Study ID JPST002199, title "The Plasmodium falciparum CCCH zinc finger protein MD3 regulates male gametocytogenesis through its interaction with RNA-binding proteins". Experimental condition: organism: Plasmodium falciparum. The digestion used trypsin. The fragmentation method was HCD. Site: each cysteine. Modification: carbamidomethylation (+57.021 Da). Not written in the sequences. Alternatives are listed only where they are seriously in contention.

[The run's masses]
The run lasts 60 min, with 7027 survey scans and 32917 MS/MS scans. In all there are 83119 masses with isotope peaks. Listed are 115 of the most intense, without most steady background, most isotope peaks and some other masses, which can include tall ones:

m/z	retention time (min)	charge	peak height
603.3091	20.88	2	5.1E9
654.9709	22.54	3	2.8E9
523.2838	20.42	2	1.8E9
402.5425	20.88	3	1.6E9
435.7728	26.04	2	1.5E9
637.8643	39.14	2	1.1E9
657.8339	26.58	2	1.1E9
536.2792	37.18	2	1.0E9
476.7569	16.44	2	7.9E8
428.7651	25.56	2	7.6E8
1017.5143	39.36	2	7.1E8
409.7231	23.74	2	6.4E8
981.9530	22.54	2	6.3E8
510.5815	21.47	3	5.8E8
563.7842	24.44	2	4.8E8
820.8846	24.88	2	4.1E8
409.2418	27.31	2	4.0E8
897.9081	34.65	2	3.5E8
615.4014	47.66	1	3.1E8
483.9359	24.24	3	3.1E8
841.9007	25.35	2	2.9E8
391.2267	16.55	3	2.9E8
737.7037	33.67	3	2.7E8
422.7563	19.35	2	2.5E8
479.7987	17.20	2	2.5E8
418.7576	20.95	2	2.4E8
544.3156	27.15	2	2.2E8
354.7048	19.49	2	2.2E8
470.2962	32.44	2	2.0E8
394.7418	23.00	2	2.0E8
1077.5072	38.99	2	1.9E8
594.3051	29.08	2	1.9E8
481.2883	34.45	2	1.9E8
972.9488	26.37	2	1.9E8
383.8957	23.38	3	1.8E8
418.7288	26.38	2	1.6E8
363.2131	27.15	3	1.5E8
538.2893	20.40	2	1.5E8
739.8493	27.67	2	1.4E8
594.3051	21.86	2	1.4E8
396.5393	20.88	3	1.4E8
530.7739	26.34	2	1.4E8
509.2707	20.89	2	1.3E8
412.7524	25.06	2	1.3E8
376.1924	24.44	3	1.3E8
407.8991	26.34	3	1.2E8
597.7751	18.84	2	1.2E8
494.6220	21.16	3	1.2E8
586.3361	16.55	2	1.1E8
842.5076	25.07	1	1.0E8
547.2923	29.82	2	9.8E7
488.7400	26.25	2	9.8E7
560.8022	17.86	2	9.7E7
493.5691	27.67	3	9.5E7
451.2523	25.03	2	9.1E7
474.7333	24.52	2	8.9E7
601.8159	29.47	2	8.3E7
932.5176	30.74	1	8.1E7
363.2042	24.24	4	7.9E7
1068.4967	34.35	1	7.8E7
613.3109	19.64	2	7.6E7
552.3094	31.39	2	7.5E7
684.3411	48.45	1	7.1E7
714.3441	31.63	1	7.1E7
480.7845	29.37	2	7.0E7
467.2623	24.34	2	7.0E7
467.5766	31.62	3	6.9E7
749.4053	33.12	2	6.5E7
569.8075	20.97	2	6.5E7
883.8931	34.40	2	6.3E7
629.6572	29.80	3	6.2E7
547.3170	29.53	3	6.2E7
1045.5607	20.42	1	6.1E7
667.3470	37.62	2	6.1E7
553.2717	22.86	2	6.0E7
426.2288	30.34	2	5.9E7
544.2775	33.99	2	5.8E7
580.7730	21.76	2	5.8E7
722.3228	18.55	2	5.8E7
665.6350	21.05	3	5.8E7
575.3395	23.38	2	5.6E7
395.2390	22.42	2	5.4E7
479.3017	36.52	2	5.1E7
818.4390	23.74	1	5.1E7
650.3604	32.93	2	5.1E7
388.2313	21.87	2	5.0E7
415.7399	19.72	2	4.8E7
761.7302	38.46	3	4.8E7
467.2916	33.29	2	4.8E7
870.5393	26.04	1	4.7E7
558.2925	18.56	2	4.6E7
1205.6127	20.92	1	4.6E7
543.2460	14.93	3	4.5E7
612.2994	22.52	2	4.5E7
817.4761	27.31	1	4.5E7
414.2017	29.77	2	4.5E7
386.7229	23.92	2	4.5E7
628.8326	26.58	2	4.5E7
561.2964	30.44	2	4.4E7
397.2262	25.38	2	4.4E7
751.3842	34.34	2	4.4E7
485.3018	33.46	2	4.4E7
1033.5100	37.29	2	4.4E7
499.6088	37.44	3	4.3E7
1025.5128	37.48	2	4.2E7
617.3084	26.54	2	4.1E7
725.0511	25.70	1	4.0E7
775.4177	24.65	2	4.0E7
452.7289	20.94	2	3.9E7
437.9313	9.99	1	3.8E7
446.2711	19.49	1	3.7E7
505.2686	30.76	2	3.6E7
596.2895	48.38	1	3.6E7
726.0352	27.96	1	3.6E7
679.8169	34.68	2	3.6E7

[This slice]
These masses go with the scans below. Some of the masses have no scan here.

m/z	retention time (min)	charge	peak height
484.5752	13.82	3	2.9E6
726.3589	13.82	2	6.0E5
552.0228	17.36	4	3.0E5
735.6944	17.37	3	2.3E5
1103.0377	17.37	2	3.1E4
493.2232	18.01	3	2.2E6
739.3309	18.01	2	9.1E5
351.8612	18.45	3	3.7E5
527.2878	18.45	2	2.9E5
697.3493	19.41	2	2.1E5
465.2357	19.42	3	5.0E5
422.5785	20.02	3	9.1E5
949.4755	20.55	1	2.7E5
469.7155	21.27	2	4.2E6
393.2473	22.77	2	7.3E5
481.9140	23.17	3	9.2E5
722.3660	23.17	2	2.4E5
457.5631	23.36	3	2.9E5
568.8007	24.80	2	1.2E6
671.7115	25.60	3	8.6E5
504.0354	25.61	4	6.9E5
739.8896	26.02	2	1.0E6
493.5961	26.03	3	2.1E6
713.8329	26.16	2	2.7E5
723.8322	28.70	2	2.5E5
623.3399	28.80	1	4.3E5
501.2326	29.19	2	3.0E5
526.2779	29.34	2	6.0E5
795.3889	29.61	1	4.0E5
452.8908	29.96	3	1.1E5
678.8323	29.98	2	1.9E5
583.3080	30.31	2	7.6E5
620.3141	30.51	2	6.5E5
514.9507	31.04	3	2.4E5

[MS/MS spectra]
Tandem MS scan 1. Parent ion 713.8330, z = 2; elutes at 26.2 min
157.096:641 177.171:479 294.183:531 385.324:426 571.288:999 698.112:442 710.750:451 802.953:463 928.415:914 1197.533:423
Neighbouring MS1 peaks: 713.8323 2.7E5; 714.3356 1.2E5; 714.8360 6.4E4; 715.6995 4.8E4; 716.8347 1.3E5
Marked peaks:
- y4, 571.288
- y7, 928.415
- b2, 157.096
- y2, 294.183
Assignment: GVDNLNNEYNFK (prob. 0.90)

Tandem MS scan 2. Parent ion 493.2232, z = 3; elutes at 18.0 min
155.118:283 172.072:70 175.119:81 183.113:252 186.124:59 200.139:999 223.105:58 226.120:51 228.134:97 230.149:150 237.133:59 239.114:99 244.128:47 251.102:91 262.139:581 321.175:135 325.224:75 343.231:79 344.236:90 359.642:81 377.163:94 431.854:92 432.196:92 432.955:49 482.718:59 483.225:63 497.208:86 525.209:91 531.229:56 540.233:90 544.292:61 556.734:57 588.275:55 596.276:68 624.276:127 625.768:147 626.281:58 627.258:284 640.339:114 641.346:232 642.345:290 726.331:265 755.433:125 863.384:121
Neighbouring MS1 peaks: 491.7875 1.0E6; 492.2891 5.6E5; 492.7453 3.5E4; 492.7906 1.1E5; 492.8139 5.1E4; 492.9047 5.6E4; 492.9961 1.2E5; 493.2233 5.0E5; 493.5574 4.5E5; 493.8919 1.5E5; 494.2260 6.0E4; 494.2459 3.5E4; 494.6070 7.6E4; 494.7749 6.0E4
Marked peaks:
- a2, 200.139
- y2, 262.139
- y5, 627.258
- y6, 726.331
- y11²⁺, 625.768
- y7, 863.384
- int(TH), 239.114
- b2, 228.134
- y3, 377.163
- y7²⁺, 432.196
- int(SY), 251.102
- y4, 540.233
- b5-NH3, 497.208
- int(GN), 172.072
- int(HV), 237.133
- y8²⁺, 482.718
- int(SY-CO), 223.105
- y9-H2O²⁺, 531.229
- y2-H2O, 244.128
Assignment: NIGNDTHVSYDDK (prob. 0.99)

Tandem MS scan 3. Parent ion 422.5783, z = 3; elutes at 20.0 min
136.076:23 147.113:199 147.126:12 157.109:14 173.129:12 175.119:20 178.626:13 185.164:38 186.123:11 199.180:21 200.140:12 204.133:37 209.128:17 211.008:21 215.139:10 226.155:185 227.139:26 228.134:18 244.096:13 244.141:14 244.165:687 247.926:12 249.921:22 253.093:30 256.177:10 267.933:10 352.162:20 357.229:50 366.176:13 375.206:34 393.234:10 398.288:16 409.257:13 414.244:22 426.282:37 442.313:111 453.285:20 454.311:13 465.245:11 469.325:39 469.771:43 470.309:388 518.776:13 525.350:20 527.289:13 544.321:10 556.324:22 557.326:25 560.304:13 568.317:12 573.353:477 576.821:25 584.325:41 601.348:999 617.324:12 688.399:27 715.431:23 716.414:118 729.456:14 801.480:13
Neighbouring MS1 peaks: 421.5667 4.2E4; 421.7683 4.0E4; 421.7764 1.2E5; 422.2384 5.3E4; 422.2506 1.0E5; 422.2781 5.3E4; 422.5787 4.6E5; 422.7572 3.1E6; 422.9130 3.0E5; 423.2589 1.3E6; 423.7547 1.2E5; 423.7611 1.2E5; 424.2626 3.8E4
Marked peaks:
- y1, 147.113
- y8²⁺, 469.771
- a2, 185.164
- y2, 204.133
- y6, 688.399
- y10²⁺, 576.821
- y9-NH3²⁺, 518.776
- y5, 560.304
- y7, 801.480
- y9²⁺, 527.289
- y2-H2O, 186.123
- b4, 465.245
Assignment: LVDHIKDQIGK (prob. 0.90)

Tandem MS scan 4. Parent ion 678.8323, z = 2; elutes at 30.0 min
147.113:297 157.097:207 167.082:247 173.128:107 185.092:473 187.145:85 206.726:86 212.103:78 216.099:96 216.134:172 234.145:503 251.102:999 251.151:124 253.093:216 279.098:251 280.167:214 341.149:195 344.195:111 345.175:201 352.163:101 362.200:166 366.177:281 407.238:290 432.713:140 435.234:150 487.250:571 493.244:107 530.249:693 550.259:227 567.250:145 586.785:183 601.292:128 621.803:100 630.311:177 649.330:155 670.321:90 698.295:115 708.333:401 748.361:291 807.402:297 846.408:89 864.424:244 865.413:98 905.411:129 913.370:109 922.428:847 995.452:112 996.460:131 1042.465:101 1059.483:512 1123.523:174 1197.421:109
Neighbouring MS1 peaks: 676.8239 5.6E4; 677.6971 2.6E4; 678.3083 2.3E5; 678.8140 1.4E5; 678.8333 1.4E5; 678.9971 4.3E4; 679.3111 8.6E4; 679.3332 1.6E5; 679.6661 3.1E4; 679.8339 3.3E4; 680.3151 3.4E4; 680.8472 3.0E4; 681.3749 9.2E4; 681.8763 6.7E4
Marked peaks:
- y8, 922.428
- y9²⁺, 530.249
- y9, 1059.483
- y2, 234.145
- b2, 185.092
- y6, 708.333
- y1, 147.113
- y7, 807.402
- a4, 407.238
- int(LHD), 366.177
- b2-H2O, 167.082
- b8, 864.424
- b5, 550.259
- int(HD), 253.093
- b3-H2O, 280.167
- a2, 157.097
- y3-NH3, 345.175
- y10²⁺, 586.785
- y11²⁺, 630.311
- b10, 1123.523
- y2-H2O, 216.134
- y3, 362.200
- b6, 649.330
- b4, 435.234
- b8²⁺, 432.713
- b9 isotope, 996.460
- y8-NH3, 905.411
- int(LH), 251.151
- b9, 995.452
- y3-H2O, 344.195
- y4, 493.244
- y9-NH3, 1042.465
- int(HDV), 352.163
- y11-NH3²⁺, 621.803
- int(TN), 216.099
- parent-NH3²⁺, 670.321
- b8-H2O, 846.408
Assignment: PSLHDVTNMQSK (prob. 0.99)

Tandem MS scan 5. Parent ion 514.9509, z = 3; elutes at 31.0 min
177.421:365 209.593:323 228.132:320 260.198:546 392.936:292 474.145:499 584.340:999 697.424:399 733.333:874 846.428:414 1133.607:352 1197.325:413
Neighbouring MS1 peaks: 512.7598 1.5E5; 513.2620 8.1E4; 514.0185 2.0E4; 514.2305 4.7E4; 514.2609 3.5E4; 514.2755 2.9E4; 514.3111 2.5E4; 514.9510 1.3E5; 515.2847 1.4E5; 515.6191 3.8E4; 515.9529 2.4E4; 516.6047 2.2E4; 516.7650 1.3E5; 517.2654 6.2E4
Marked peaks:
- b5, 584.340
- y6, 733.333
- y2, 260.198
- int(NEDD), 474.145
- y7, 846.428
- b6, 697.424
Assignment: KILNDIINEDDIK (prob. 0.90)

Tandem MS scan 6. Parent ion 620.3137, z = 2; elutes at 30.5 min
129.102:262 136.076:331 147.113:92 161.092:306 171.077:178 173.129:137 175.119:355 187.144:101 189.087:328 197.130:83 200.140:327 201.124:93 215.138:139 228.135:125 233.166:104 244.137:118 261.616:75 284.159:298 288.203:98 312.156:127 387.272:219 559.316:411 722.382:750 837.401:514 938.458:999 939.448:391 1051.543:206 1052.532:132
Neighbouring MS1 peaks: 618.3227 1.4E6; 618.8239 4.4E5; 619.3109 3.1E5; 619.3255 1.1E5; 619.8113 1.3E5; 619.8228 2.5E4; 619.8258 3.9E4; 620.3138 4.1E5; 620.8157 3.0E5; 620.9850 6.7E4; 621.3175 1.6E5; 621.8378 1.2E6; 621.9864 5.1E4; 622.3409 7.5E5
Marked peaks:
- y8, 938.458
- y6, 722.382
- y7, 837.401
- y5, 559.316
- y1, 175.119
- imm. Y, 136.076
- b2, 189.087
- a2, 161.092
- b3-H2O, 284.159
- y3, 387.272
- y9, 1051.543
- b2-H2O, 171.077
- int(LT), 215.138
- int(SL-CO), 173.129
- int(LT-CO), 187.144
- y2, 288.203
- int(SL), 201.124
- int(LT-H2O), 197.130
Assignment: TSLTDYGDVIR (prob. 0.99)

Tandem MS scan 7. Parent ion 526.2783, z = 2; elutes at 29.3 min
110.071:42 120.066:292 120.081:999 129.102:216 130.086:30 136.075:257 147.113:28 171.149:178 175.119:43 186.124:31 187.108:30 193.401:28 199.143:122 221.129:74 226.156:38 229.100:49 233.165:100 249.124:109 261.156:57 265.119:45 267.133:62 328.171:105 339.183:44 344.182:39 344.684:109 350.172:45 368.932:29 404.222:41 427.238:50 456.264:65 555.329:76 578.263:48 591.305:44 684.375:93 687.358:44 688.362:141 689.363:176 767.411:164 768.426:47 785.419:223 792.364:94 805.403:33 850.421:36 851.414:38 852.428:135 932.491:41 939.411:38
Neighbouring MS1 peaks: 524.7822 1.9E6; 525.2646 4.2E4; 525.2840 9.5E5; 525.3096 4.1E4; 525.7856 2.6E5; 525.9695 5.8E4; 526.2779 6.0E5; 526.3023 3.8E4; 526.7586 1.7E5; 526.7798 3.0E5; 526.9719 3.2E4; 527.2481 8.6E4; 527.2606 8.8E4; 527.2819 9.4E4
Marked peaks:
- imm. F, 120.081
- y1, 120.066
- b7, 785.419
- int(VV-CO), 171.149
- b7-H2O, 767.411
- int(VV), 199.143
- y2-H2O, 249.124
- int(PMV), 328.171
- b6, 684.375
- b5, 555.329
- b4, 456.264
- y2, 267.133
- int(PMVV), 427.238
- int(PM), 229.100
- y3-H2O, 350.172
- b3-H2O, 339.183
- b8, 932.491
- b2, 226.156
Assignment: KPMVVETFT (prob. 0.99)

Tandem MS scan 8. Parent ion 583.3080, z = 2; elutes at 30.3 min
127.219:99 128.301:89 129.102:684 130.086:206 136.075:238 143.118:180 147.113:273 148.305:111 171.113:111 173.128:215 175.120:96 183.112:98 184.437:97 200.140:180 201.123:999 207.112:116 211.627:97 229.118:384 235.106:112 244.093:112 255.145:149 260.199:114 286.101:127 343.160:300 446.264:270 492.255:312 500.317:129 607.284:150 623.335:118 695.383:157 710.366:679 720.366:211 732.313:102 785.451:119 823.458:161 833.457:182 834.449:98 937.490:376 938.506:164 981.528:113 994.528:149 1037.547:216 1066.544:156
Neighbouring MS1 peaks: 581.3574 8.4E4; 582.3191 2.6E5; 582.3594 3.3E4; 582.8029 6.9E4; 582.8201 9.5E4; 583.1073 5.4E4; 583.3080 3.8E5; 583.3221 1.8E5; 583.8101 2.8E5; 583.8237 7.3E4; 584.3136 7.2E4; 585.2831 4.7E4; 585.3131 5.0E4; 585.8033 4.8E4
Marked peaks:
- a2, 201.123
- y1-H2O, 129.102
- y6, 710.366
- b2, 229.118
- y8, 937.490
- b3, 343.160
- y1, 147.113
- y1-NH3, 130.086
- y7, 823.458
- y9, 1066.544
- y5, 623.335
- y2, 260.199
- int(EN), 244.093
Assignment: VENISSEFIK (prob. 0.99)
Probably co-isolated: KGFILDGYPR [z=2] - y1 175.120, y4 492.255, y5 607.284, y6 720.366, y7 833.457, y9 1037.547

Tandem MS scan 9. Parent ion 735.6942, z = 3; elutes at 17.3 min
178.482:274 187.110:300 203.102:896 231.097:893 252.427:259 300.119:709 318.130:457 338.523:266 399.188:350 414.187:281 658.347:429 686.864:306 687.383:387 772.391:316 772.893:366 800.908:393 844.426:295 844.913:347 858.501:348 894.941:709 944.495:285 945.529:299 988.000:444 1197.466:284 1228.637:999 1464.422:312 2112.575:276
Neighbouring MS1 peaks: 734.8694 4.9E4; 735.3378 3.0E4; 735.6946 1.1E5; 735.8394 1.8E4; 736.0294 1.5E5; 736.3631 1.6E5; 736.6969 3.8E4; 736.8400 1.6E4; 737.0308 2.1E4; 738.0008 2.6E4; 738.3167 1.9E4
Marked peaks:
- y12, 1228.637
- a2, 203.102
- b2, 231.097
- b3-H2O, 300.119
- y18²⁺, 894.941
- b3, 318.130
- y20²⁺, 988.000
- y13²⁺, 658.347
- y16²⁺, 800.908
- y15²⁺ isotope, 772.893
- b4-H2O, 399.188
- y8, 858.501
- y15²⁺, 772.391
- int(SV), 187.110
- y9, 945.529
- y17²⁺, 844.426
- y19²⁺, 944.495
Assignment: TESVTSGPMSPEGSPSKSPSKK (prob. 0.90)

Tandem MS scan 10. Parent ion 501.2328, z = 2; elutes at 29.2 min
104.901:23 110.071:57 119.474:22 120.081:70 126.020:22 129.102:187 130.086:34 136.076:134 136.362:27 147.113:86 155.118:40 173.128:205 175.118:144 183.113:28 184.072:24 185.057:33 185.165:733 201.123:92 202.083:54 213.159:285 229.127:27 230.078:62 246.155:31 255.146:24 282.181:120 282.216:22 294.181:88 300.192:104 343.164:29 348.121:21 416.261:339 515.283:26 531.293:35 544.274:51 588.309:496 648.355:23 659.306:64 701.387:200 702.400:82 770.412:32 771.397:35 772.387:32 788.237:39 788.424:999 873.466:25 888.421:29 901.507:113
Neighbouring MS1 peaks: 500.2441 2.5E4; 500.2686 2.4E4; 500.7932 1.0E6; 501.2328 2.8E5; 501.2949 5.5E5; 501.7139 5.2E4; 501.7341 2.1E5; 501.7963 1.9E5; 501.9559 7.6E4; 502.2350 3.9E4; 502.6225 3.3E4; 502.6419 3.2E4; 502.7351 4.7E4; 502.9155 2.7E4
Marked peaks:
- y1-H2O, 129.102
- imm. Y, 136.076
- y2, 294.181
- y1, 147.113
- imm. F, 120.081
- y5, 659.306
- b2, 230.078
- a2, 202.083
- y4, 544.274
- y1-NH3, 130.086
- y6, 772.387
- b3, 343.164
Assignment: NDLDSYFK (prob. 0.85)

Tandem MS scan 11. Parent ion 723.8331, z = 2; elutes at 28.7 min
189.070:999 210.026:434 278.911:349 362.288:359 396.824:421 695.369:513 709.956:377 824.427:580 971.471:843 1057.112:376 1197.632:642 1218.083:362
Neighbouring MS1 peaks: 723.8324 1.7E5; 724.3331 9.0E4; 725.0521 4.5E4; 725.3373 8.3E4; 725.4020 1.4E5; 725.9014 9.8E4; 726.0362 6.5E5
Marked peaks:
- b2, 189.070
- y8, 971.471
- y7, 824.427
- y6, 695.369
Assignment: MGESAFESANIYK (prob. 0.90)

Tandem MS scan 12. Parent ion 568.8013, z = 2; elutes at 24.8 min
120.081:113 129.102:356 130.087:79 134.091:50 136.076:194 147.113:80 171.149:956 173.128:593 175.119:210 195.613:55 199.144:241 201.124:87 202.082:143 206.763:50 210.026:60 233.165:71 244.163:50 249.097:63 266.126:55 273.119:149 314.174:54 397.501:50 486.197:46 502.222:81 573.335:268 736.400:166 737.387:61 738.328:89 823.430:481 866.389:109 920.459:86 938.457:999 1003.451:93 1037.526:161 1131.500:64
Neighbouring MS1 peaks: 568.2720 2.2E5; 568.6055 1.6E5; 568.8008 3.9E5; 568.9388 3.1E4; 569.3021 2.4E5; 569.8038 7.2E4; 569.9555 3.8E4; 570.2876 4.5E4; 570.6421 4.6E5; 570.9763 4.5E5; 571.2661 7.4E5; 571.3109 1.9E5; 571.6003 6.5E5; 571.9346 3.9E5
Marked peaks:
- y8, 938.457
- a2, 171.149
- y7, 823.430
- y5, 573.335
- b2, 199.144
- y1, 175.119
- imm. Y, 136.076
- y6, 736.400
- y9, 1037.526
- b3, 314.174
Assignment: VVDSYGVIER (prob. 0.99)

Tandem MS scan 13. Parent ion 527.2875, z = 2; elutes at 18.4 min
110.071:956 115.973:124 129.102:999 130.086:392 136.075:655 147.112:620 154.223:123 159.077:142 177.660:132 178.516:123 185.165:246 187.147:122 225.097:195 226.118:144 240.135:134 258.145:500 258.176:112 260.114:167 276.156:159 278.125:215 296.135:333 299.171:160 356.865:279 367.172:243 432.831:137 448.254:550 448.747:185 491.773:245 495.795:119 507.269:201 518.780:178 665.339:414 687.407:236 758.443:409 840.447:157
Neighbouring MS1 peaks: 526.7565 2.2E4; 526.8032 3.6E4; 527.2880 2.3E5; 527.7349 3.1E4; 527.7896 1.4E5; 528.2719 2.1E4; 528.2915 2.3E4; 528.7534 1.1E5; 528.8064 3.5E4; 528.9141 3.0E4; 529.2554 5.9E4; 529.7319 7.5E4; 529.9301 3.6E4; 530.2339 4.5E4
Marked peaks:
- y1-H2O, 129.102
- imm. H, 110.071
- y1, 147.112
- y8²⁺, 448.254
- y2-H2O, 258.145
- b7, 665.339
- y7, 758.443
- y1-NH3, 130.086
- b3, 296.135
- y9²⁺, 491.773
- b4, 367.172
- y6, 687.407
- b3-H2O, 278.125
- int(SH), 225.097
- parent-NH3²⁺, 518.780
- int(ALN), 299.171
- y2, 276.156
- b2, 159.077
Assignment: ASHALNALEK (prob. 0.99)

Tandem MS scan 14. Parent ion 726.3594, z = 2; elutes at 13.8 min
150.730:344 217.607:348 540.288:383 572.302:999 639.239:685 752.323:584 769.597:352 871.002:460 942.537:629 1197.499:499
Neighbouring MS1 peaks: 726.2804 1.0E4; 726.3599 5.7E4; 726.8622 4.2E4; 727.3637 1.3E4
Marked peaks:
- y5, 572.302
- b5, 639.239
- y8, 942.537
- b6, 752.323
- y9²⁺, 540.288
Assignment: DEQHELKPQAEK (prob. 0.90)

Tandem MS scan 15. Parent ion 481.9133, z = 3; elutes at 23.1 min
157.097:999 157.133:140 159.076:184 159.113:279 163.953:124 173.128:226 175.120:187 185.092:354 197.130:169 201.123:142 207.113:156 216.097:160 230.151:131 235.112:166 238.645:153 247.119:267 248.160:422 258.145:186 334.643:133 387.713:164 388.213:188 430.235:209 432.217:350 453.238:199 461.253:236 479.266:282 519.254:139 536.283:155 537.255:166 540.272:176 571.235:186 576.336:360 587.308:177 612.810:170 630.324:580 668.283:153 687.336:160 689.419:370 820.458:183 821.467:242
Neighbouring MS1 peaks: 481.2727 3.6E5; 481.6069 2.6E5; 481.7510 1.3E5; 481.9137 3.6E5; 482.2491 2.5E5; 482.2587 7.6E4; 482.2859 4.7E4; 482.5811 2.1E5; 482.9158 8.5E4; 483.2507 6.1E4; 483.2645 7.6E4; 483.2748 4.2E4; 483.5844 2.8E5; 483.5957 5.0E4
Marked peaks:
- a2, 157.097
- y11²⁺, 630.324
- y2, 248.160
- y6, 689.419
- y5, 576.336
- b2, 185.092
- y8²⁺, 479.266
- y7, 820.458
- int(TN), 216.097
- y9²⁺, 536.283
- int(PSTNHM), 668.283
- y2-H2O, 230.151
Assignment: SPSTNHMITNLTK (prob. 0.99)

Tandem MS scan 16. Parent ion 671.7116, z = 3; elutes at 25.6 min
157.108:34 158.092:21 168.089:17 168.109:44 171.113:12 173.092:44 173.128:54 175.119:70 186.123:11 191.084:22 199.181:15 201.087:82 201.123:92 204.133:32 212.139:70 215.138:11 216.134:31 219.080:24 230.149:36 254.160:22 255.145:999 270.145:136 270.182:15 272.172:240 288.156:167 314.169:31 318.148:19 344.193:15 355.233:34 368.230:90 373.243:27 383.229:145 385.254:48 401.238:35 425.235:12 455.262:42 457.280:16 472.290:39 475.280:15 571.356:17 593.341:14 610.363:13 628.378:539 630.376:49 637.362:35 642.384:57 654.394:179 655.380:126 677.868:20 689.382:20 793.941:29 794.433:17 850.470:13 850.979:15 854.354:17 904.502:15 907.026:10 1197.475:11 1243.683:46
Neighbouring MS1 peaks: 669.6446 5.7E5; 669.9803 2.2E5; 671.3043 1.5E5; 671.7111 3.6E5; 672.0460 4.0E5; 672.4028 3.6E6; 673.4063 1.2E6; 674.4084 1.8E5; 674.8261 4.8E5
Marked peaks:
- b2, 201.087
- b6, 642.384
- y12, 1243.683
- a2, 173.092
- y2, 204.133
- b3, 314.169
- y15²⁺, 793.941
- y13-NH3²⁺, 677.868
- y7, 689.382
- y5-H2O, 457.280
- y9, 904.502
- y5, 475.280
- y16²⁺ isotope, 850.979
- y16²⁺, 850.470
- y2-H2O, 186.123
- y17²⁺, 907.026
Assignment: AEIISKQPELSKDVATVGK (prob. 0.90)

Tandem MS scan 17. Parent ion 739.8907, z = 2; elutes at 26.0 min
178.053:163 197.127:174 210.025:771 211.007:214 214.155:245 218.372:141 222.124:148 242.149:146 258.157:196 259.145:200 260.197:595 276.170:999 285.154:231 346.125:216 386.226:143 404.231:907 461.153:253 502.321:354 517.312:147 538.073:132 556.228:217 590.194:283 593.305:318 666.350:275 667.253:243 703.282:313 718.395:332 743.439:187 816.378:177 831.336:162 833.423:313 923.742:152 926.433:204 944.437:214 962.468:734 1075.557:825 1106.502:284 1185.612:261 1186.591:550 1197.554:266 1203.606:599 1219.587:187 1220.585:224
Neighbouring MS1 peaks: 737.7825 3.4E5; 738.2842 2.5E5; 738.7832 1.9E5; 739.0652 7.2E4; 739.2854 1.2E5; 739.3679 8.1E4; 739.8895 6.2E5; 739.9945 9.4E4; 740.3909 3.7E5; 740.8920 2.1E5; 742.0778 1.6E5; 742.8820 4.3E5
Marked peaks:
- b2, 276.170
- b3, 404.231
- y9, 1075.557
- y8, 962.468
- y10, 1203.606
- y2, 260.197
- y10-NH3, 1186.591
- y4, 502.321
- y6, 718.395
- y10-H2O²⁺, 593.305
- y7, 833.423
- b9, 1106.502
- y11²⁺, 666.350
- y10-H2O, 1185.612
- int(EDSE), 461.153
- int(QI-CO), 214.155
- b10 isotope, 1220.585
- int(SEE), 346.125
- b2-NH3, 259.145
- b2-H2O, 258.157
- b10, 1219.587
- b4, 517.312
- int(QI), 242.149
- b3-H2O, 386.226
Assignment: FKQIEDSEEIIK (prob. 0.99)

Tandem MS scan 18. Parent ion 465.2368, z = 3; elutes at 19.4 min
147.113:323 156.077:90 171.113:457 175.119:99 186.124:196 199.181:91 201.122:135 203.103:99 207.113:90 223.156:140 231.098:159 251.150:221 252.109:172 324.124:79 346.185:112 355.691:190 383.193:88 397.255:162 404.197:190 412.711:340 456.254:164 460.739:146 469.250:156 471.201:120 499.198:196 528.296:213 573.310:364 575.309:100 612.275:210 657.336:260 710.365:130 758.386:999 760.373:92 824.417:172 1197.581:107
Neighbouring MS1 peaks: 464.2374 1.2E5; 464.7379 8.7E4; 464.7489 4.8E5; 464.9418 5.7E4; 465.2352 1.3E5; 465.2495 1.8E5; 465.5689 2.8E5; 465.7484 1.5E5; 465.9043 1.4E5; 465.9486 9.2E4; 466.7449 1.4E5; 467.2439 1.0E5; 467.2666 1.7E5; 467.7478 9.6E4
Marked peaks:
- y5, 573.310
- y7²⁺, 412.711
- y7-NH3²⁺, 404.197
- y6²⁺, 355.691
- y7, 824.417
- y8²⁺, 469.250
- y8-NH3²⁺, 460.739
- y6, 710.365
- y3, 346.185
- y1, 175.119
Assignment: NNDIINHNINGR (prob. 0.99)

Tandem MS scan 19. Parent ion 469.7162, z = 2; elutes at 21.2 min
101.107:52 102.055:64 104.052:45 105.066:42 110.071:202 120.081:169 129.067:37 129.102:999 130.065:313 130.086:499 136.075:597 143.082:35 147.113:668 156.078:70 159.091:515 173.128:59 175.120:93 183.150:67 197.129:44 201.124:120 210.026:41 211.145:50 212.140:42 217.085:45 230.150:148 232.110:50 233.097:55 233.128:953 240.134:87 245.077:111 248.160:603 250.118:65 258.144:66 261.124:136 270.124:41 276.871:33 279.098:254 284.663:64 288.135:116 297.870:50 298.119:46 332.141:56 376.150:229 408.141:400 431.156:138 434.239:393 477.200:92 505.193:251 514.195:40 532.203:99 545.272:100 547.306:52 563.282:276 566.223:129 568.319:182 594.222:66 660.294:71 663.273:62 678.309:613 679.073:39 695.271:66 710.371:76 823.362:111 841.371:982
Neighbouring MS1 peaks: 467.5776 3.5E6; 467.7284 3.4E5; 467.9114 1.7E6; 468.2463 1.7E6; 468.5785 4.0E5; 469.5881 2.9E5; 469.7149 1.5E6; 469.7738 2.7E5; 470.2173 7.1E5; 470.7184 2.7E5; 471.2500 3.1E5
Marked peaks:
- y1-H2O, 129.102
- y6, 841.371
- a2, 233.128
- y1, 147.113
- y5, 678.309
- y2, 248.160
- imm. Y, 136.075
- imm. W, 159.091
- y1-NH3, 130.086
- int(YDE), 408.141
- y3, 434.239
- y4, 563.282
- int(YD), 279.098
- b4, 505.193
- b3, 376.150
- y2-H2O, 230.150
- int(DEW), 431.156
- b2, 261.124
- int(WT), 288.135
- int(DE), 245.077
- y6-H2O, 823.362
- y4-H2O, 545.272
- int(DEWT), 532.203
- a4, 477.200
- y5-H2O, 660.294
- int(YDEW), 594.222
- imm. E, 102.055
- imm. K, 101.107
- int(WT-H2O), 270.124
Assignment: PYDEWTK (prob. 0.99)

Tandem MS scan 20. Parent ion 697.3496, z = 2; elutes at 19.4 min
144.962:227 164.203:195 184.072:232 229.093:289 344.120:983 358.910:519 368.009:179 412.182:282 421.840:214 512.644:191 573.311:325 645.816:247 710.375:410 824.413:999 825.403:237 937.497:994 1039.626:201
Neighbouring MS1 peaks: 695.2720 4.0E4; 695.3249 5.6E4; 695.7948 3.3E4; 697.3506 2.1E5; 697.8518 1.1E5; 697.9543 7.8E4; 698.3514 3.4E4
The same neutral mass as scan 18, in a different charge state and at about the same time. The peaks in common include scan 18's y5, y6 and y7.
Marked peaks:
- y7, 824.413
- y8, 937.497
- b3, 344.120
- y6, 710.375
- y5, 573.311
- b2, 229.093
Assignment: NNDIINHNINGR (prob. 0.99)

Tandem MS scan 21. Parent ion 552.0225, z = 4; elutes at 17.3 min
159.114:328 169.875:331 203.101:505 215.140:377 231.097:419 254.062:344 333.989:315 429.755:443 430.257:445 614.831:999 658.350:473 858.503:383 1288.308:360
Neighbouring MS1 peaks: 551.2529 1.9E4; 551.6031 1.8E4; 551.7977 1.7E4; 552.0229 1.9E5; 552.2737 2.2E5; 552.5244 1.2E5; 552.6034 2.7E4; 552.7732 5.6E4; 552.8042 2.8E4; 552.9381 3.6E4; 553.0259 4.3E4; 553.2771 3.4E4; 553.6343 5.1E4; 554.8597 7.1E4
The same neutral mass as scan 9, in a different charge state and at about the same time. Recurring here: that scan's b2, y8 and y13²⁺.
Marked peaks:
- y12²⁺, 614.831
- a2, 203.101
- y13²⁺, 658.350
- y8²⁺ isotope, 430.257
- y8²⁺, 429.755
- b2, 231.097
- y8, 858.503
Assignment: TESVTSGPMSPEGSPSKSPSKK (prob. 0.60)

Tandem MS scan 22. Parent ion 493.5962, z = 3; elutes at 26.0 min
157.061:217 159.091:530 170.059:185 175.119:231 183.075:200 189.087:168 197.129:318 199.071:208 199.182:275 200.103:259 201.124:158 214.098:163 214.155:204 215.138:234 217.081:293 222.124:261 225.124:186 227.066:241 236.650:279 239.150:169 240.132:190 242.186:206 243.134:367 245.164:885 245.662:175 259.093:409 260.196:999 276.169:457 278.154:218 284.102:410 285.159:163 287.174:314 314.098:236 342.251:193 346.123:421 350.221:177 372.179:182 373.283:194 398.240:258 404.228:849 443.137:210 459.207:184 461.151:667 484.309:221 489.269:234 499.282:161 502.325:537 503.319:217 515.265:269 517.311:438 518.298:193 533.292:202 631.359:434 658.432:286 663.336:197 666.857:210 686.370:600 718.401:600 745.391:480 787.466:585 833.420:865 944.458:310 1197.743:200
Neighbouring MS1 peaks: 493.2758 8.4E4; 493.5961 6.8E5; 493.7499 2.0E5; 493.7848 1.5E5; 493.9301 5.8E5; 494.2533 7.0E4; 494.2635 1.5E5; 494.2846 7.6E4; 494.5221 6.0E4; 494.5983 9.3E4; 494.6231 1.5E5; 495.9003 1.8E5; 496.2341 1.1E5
Same neutral mass as scan 17, at another charge and at about the same time. Shared peaks include scan 17's b2, b3, b4, y2, y4, y6 and y7.
Marked peaks:
- y2, 260.196
- y7, 833.420
- b3, 404.228
- int(EDSE), 461.151
- y6, 718.401
- y4, 502.325
- b2, 276.169
- b4, 517.311
- y5, 631.359
- int(SEE), 346.123
- y8-H2O, 944.458
- y4-H2O, 484.309
- y2-H2O, 242.186
- y3, 373.283
- int(SEEI), 459.207
- int(KQIE), 499.282
Assignment: FKQIEDSEEIIK (prob. 0.99)

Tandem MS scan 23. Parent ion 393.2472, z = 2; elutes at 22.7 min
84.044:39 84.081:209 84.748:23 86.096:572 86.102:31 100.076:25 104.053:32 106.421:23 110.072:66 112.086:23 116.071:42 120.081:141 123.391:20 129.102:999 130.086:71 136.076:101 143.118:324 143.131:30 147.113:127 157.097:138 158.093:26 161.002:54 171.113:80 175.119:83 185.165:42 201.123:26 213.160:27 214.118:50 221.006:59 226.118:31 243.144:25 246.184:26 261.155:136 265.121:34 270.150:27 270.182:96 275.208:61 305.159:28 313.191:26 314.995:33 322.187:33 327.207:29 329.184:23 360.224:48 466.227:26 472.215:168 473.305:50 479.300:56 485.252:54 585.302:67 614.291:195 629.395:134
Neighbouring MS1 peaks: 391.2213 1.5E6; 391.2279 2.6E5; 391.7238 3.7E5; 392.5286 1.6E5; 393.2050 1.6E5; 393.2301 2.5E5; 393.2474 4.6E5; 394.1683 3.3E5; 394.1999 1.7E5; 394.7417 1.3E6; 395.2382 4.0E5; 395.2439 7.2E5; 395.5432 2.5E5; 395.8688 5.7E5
Marked peaks:
- a2, 129.102
- imm. L/I, 86.096
- imm. K-NH3, 84.081
- b2, 157.097
- y2, 261.155
- y6, 629.395
- y1, 147.113
- int(GVL), 270.182
- y1-NH3, 130.086
- b3, 214.118
- y4, 473.305
- y3, 360.224
- int(VL-CO), 185.165
- int(VL), 213.160
- b4, 313.191
- y2-H2O, 243.144
Assignment: GVGVLVNK (prob. 0.99)

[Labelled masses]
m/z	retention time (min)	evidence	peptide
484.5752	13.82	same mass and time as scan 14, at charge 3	DEQHELKPQAEK
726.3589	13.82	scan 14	DEQHELKPQAEK
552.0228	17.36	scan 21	TESVTSGPMSPEGSPSKSPSKK (uncertain)
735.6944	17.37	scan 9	TESVTSGPMSPEGSPSKSPSKK
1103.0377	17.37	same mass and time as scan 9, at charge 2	TESVTSGPMSPEGSPSKSPSKK
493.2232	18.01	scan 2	NIGNDTHVSYDDK
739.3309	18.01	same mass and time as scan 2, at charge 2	NIGNDTHVSYDDK
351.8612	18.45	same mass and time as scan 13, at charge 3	ASHALNALEK
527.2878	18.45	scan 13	ASHALNALEK
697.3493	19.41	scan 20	NNDIINHNINGR
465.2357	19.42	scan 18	NNDIINHNINGR
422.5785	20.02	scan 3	LVDHIKDQIGK
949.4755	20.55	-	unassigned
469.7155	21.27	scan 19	PYDEWTK
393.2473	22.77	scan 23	GVGVLVNK
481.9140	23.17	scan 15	SPSTNHMITNLTK
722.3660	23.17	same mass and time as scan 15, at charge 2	SPSTNHMITNLTK
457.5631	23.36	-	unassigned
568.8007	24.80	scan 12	VVDSYGVIER
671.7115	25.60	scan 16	AEIISKQPELSKDVATVGK
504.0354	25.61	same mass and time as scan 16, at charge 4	AEIISKQPELSKDVATVGK
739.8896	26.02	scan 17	FKQIEDSEEIIK
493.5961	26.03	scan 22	FKQIEDSEEIIK
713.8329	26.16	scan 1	GVDNLNNEYNFK
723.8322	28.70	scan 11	MGESAFESANIYK
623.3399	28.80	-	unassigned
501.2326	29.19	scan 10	NDLDSYFK
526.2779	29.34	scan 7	KPMVVETFT
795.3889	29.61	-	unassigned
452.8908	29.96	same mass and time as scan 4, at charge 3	PSLHDVTNMQSK
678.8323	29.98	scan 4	PSLHDVTNMQSK
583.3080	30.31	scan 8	VENISSEFIK
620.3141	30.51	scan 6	TSLTDYGDVIR
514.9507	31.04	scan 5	KILNDIINEDDIK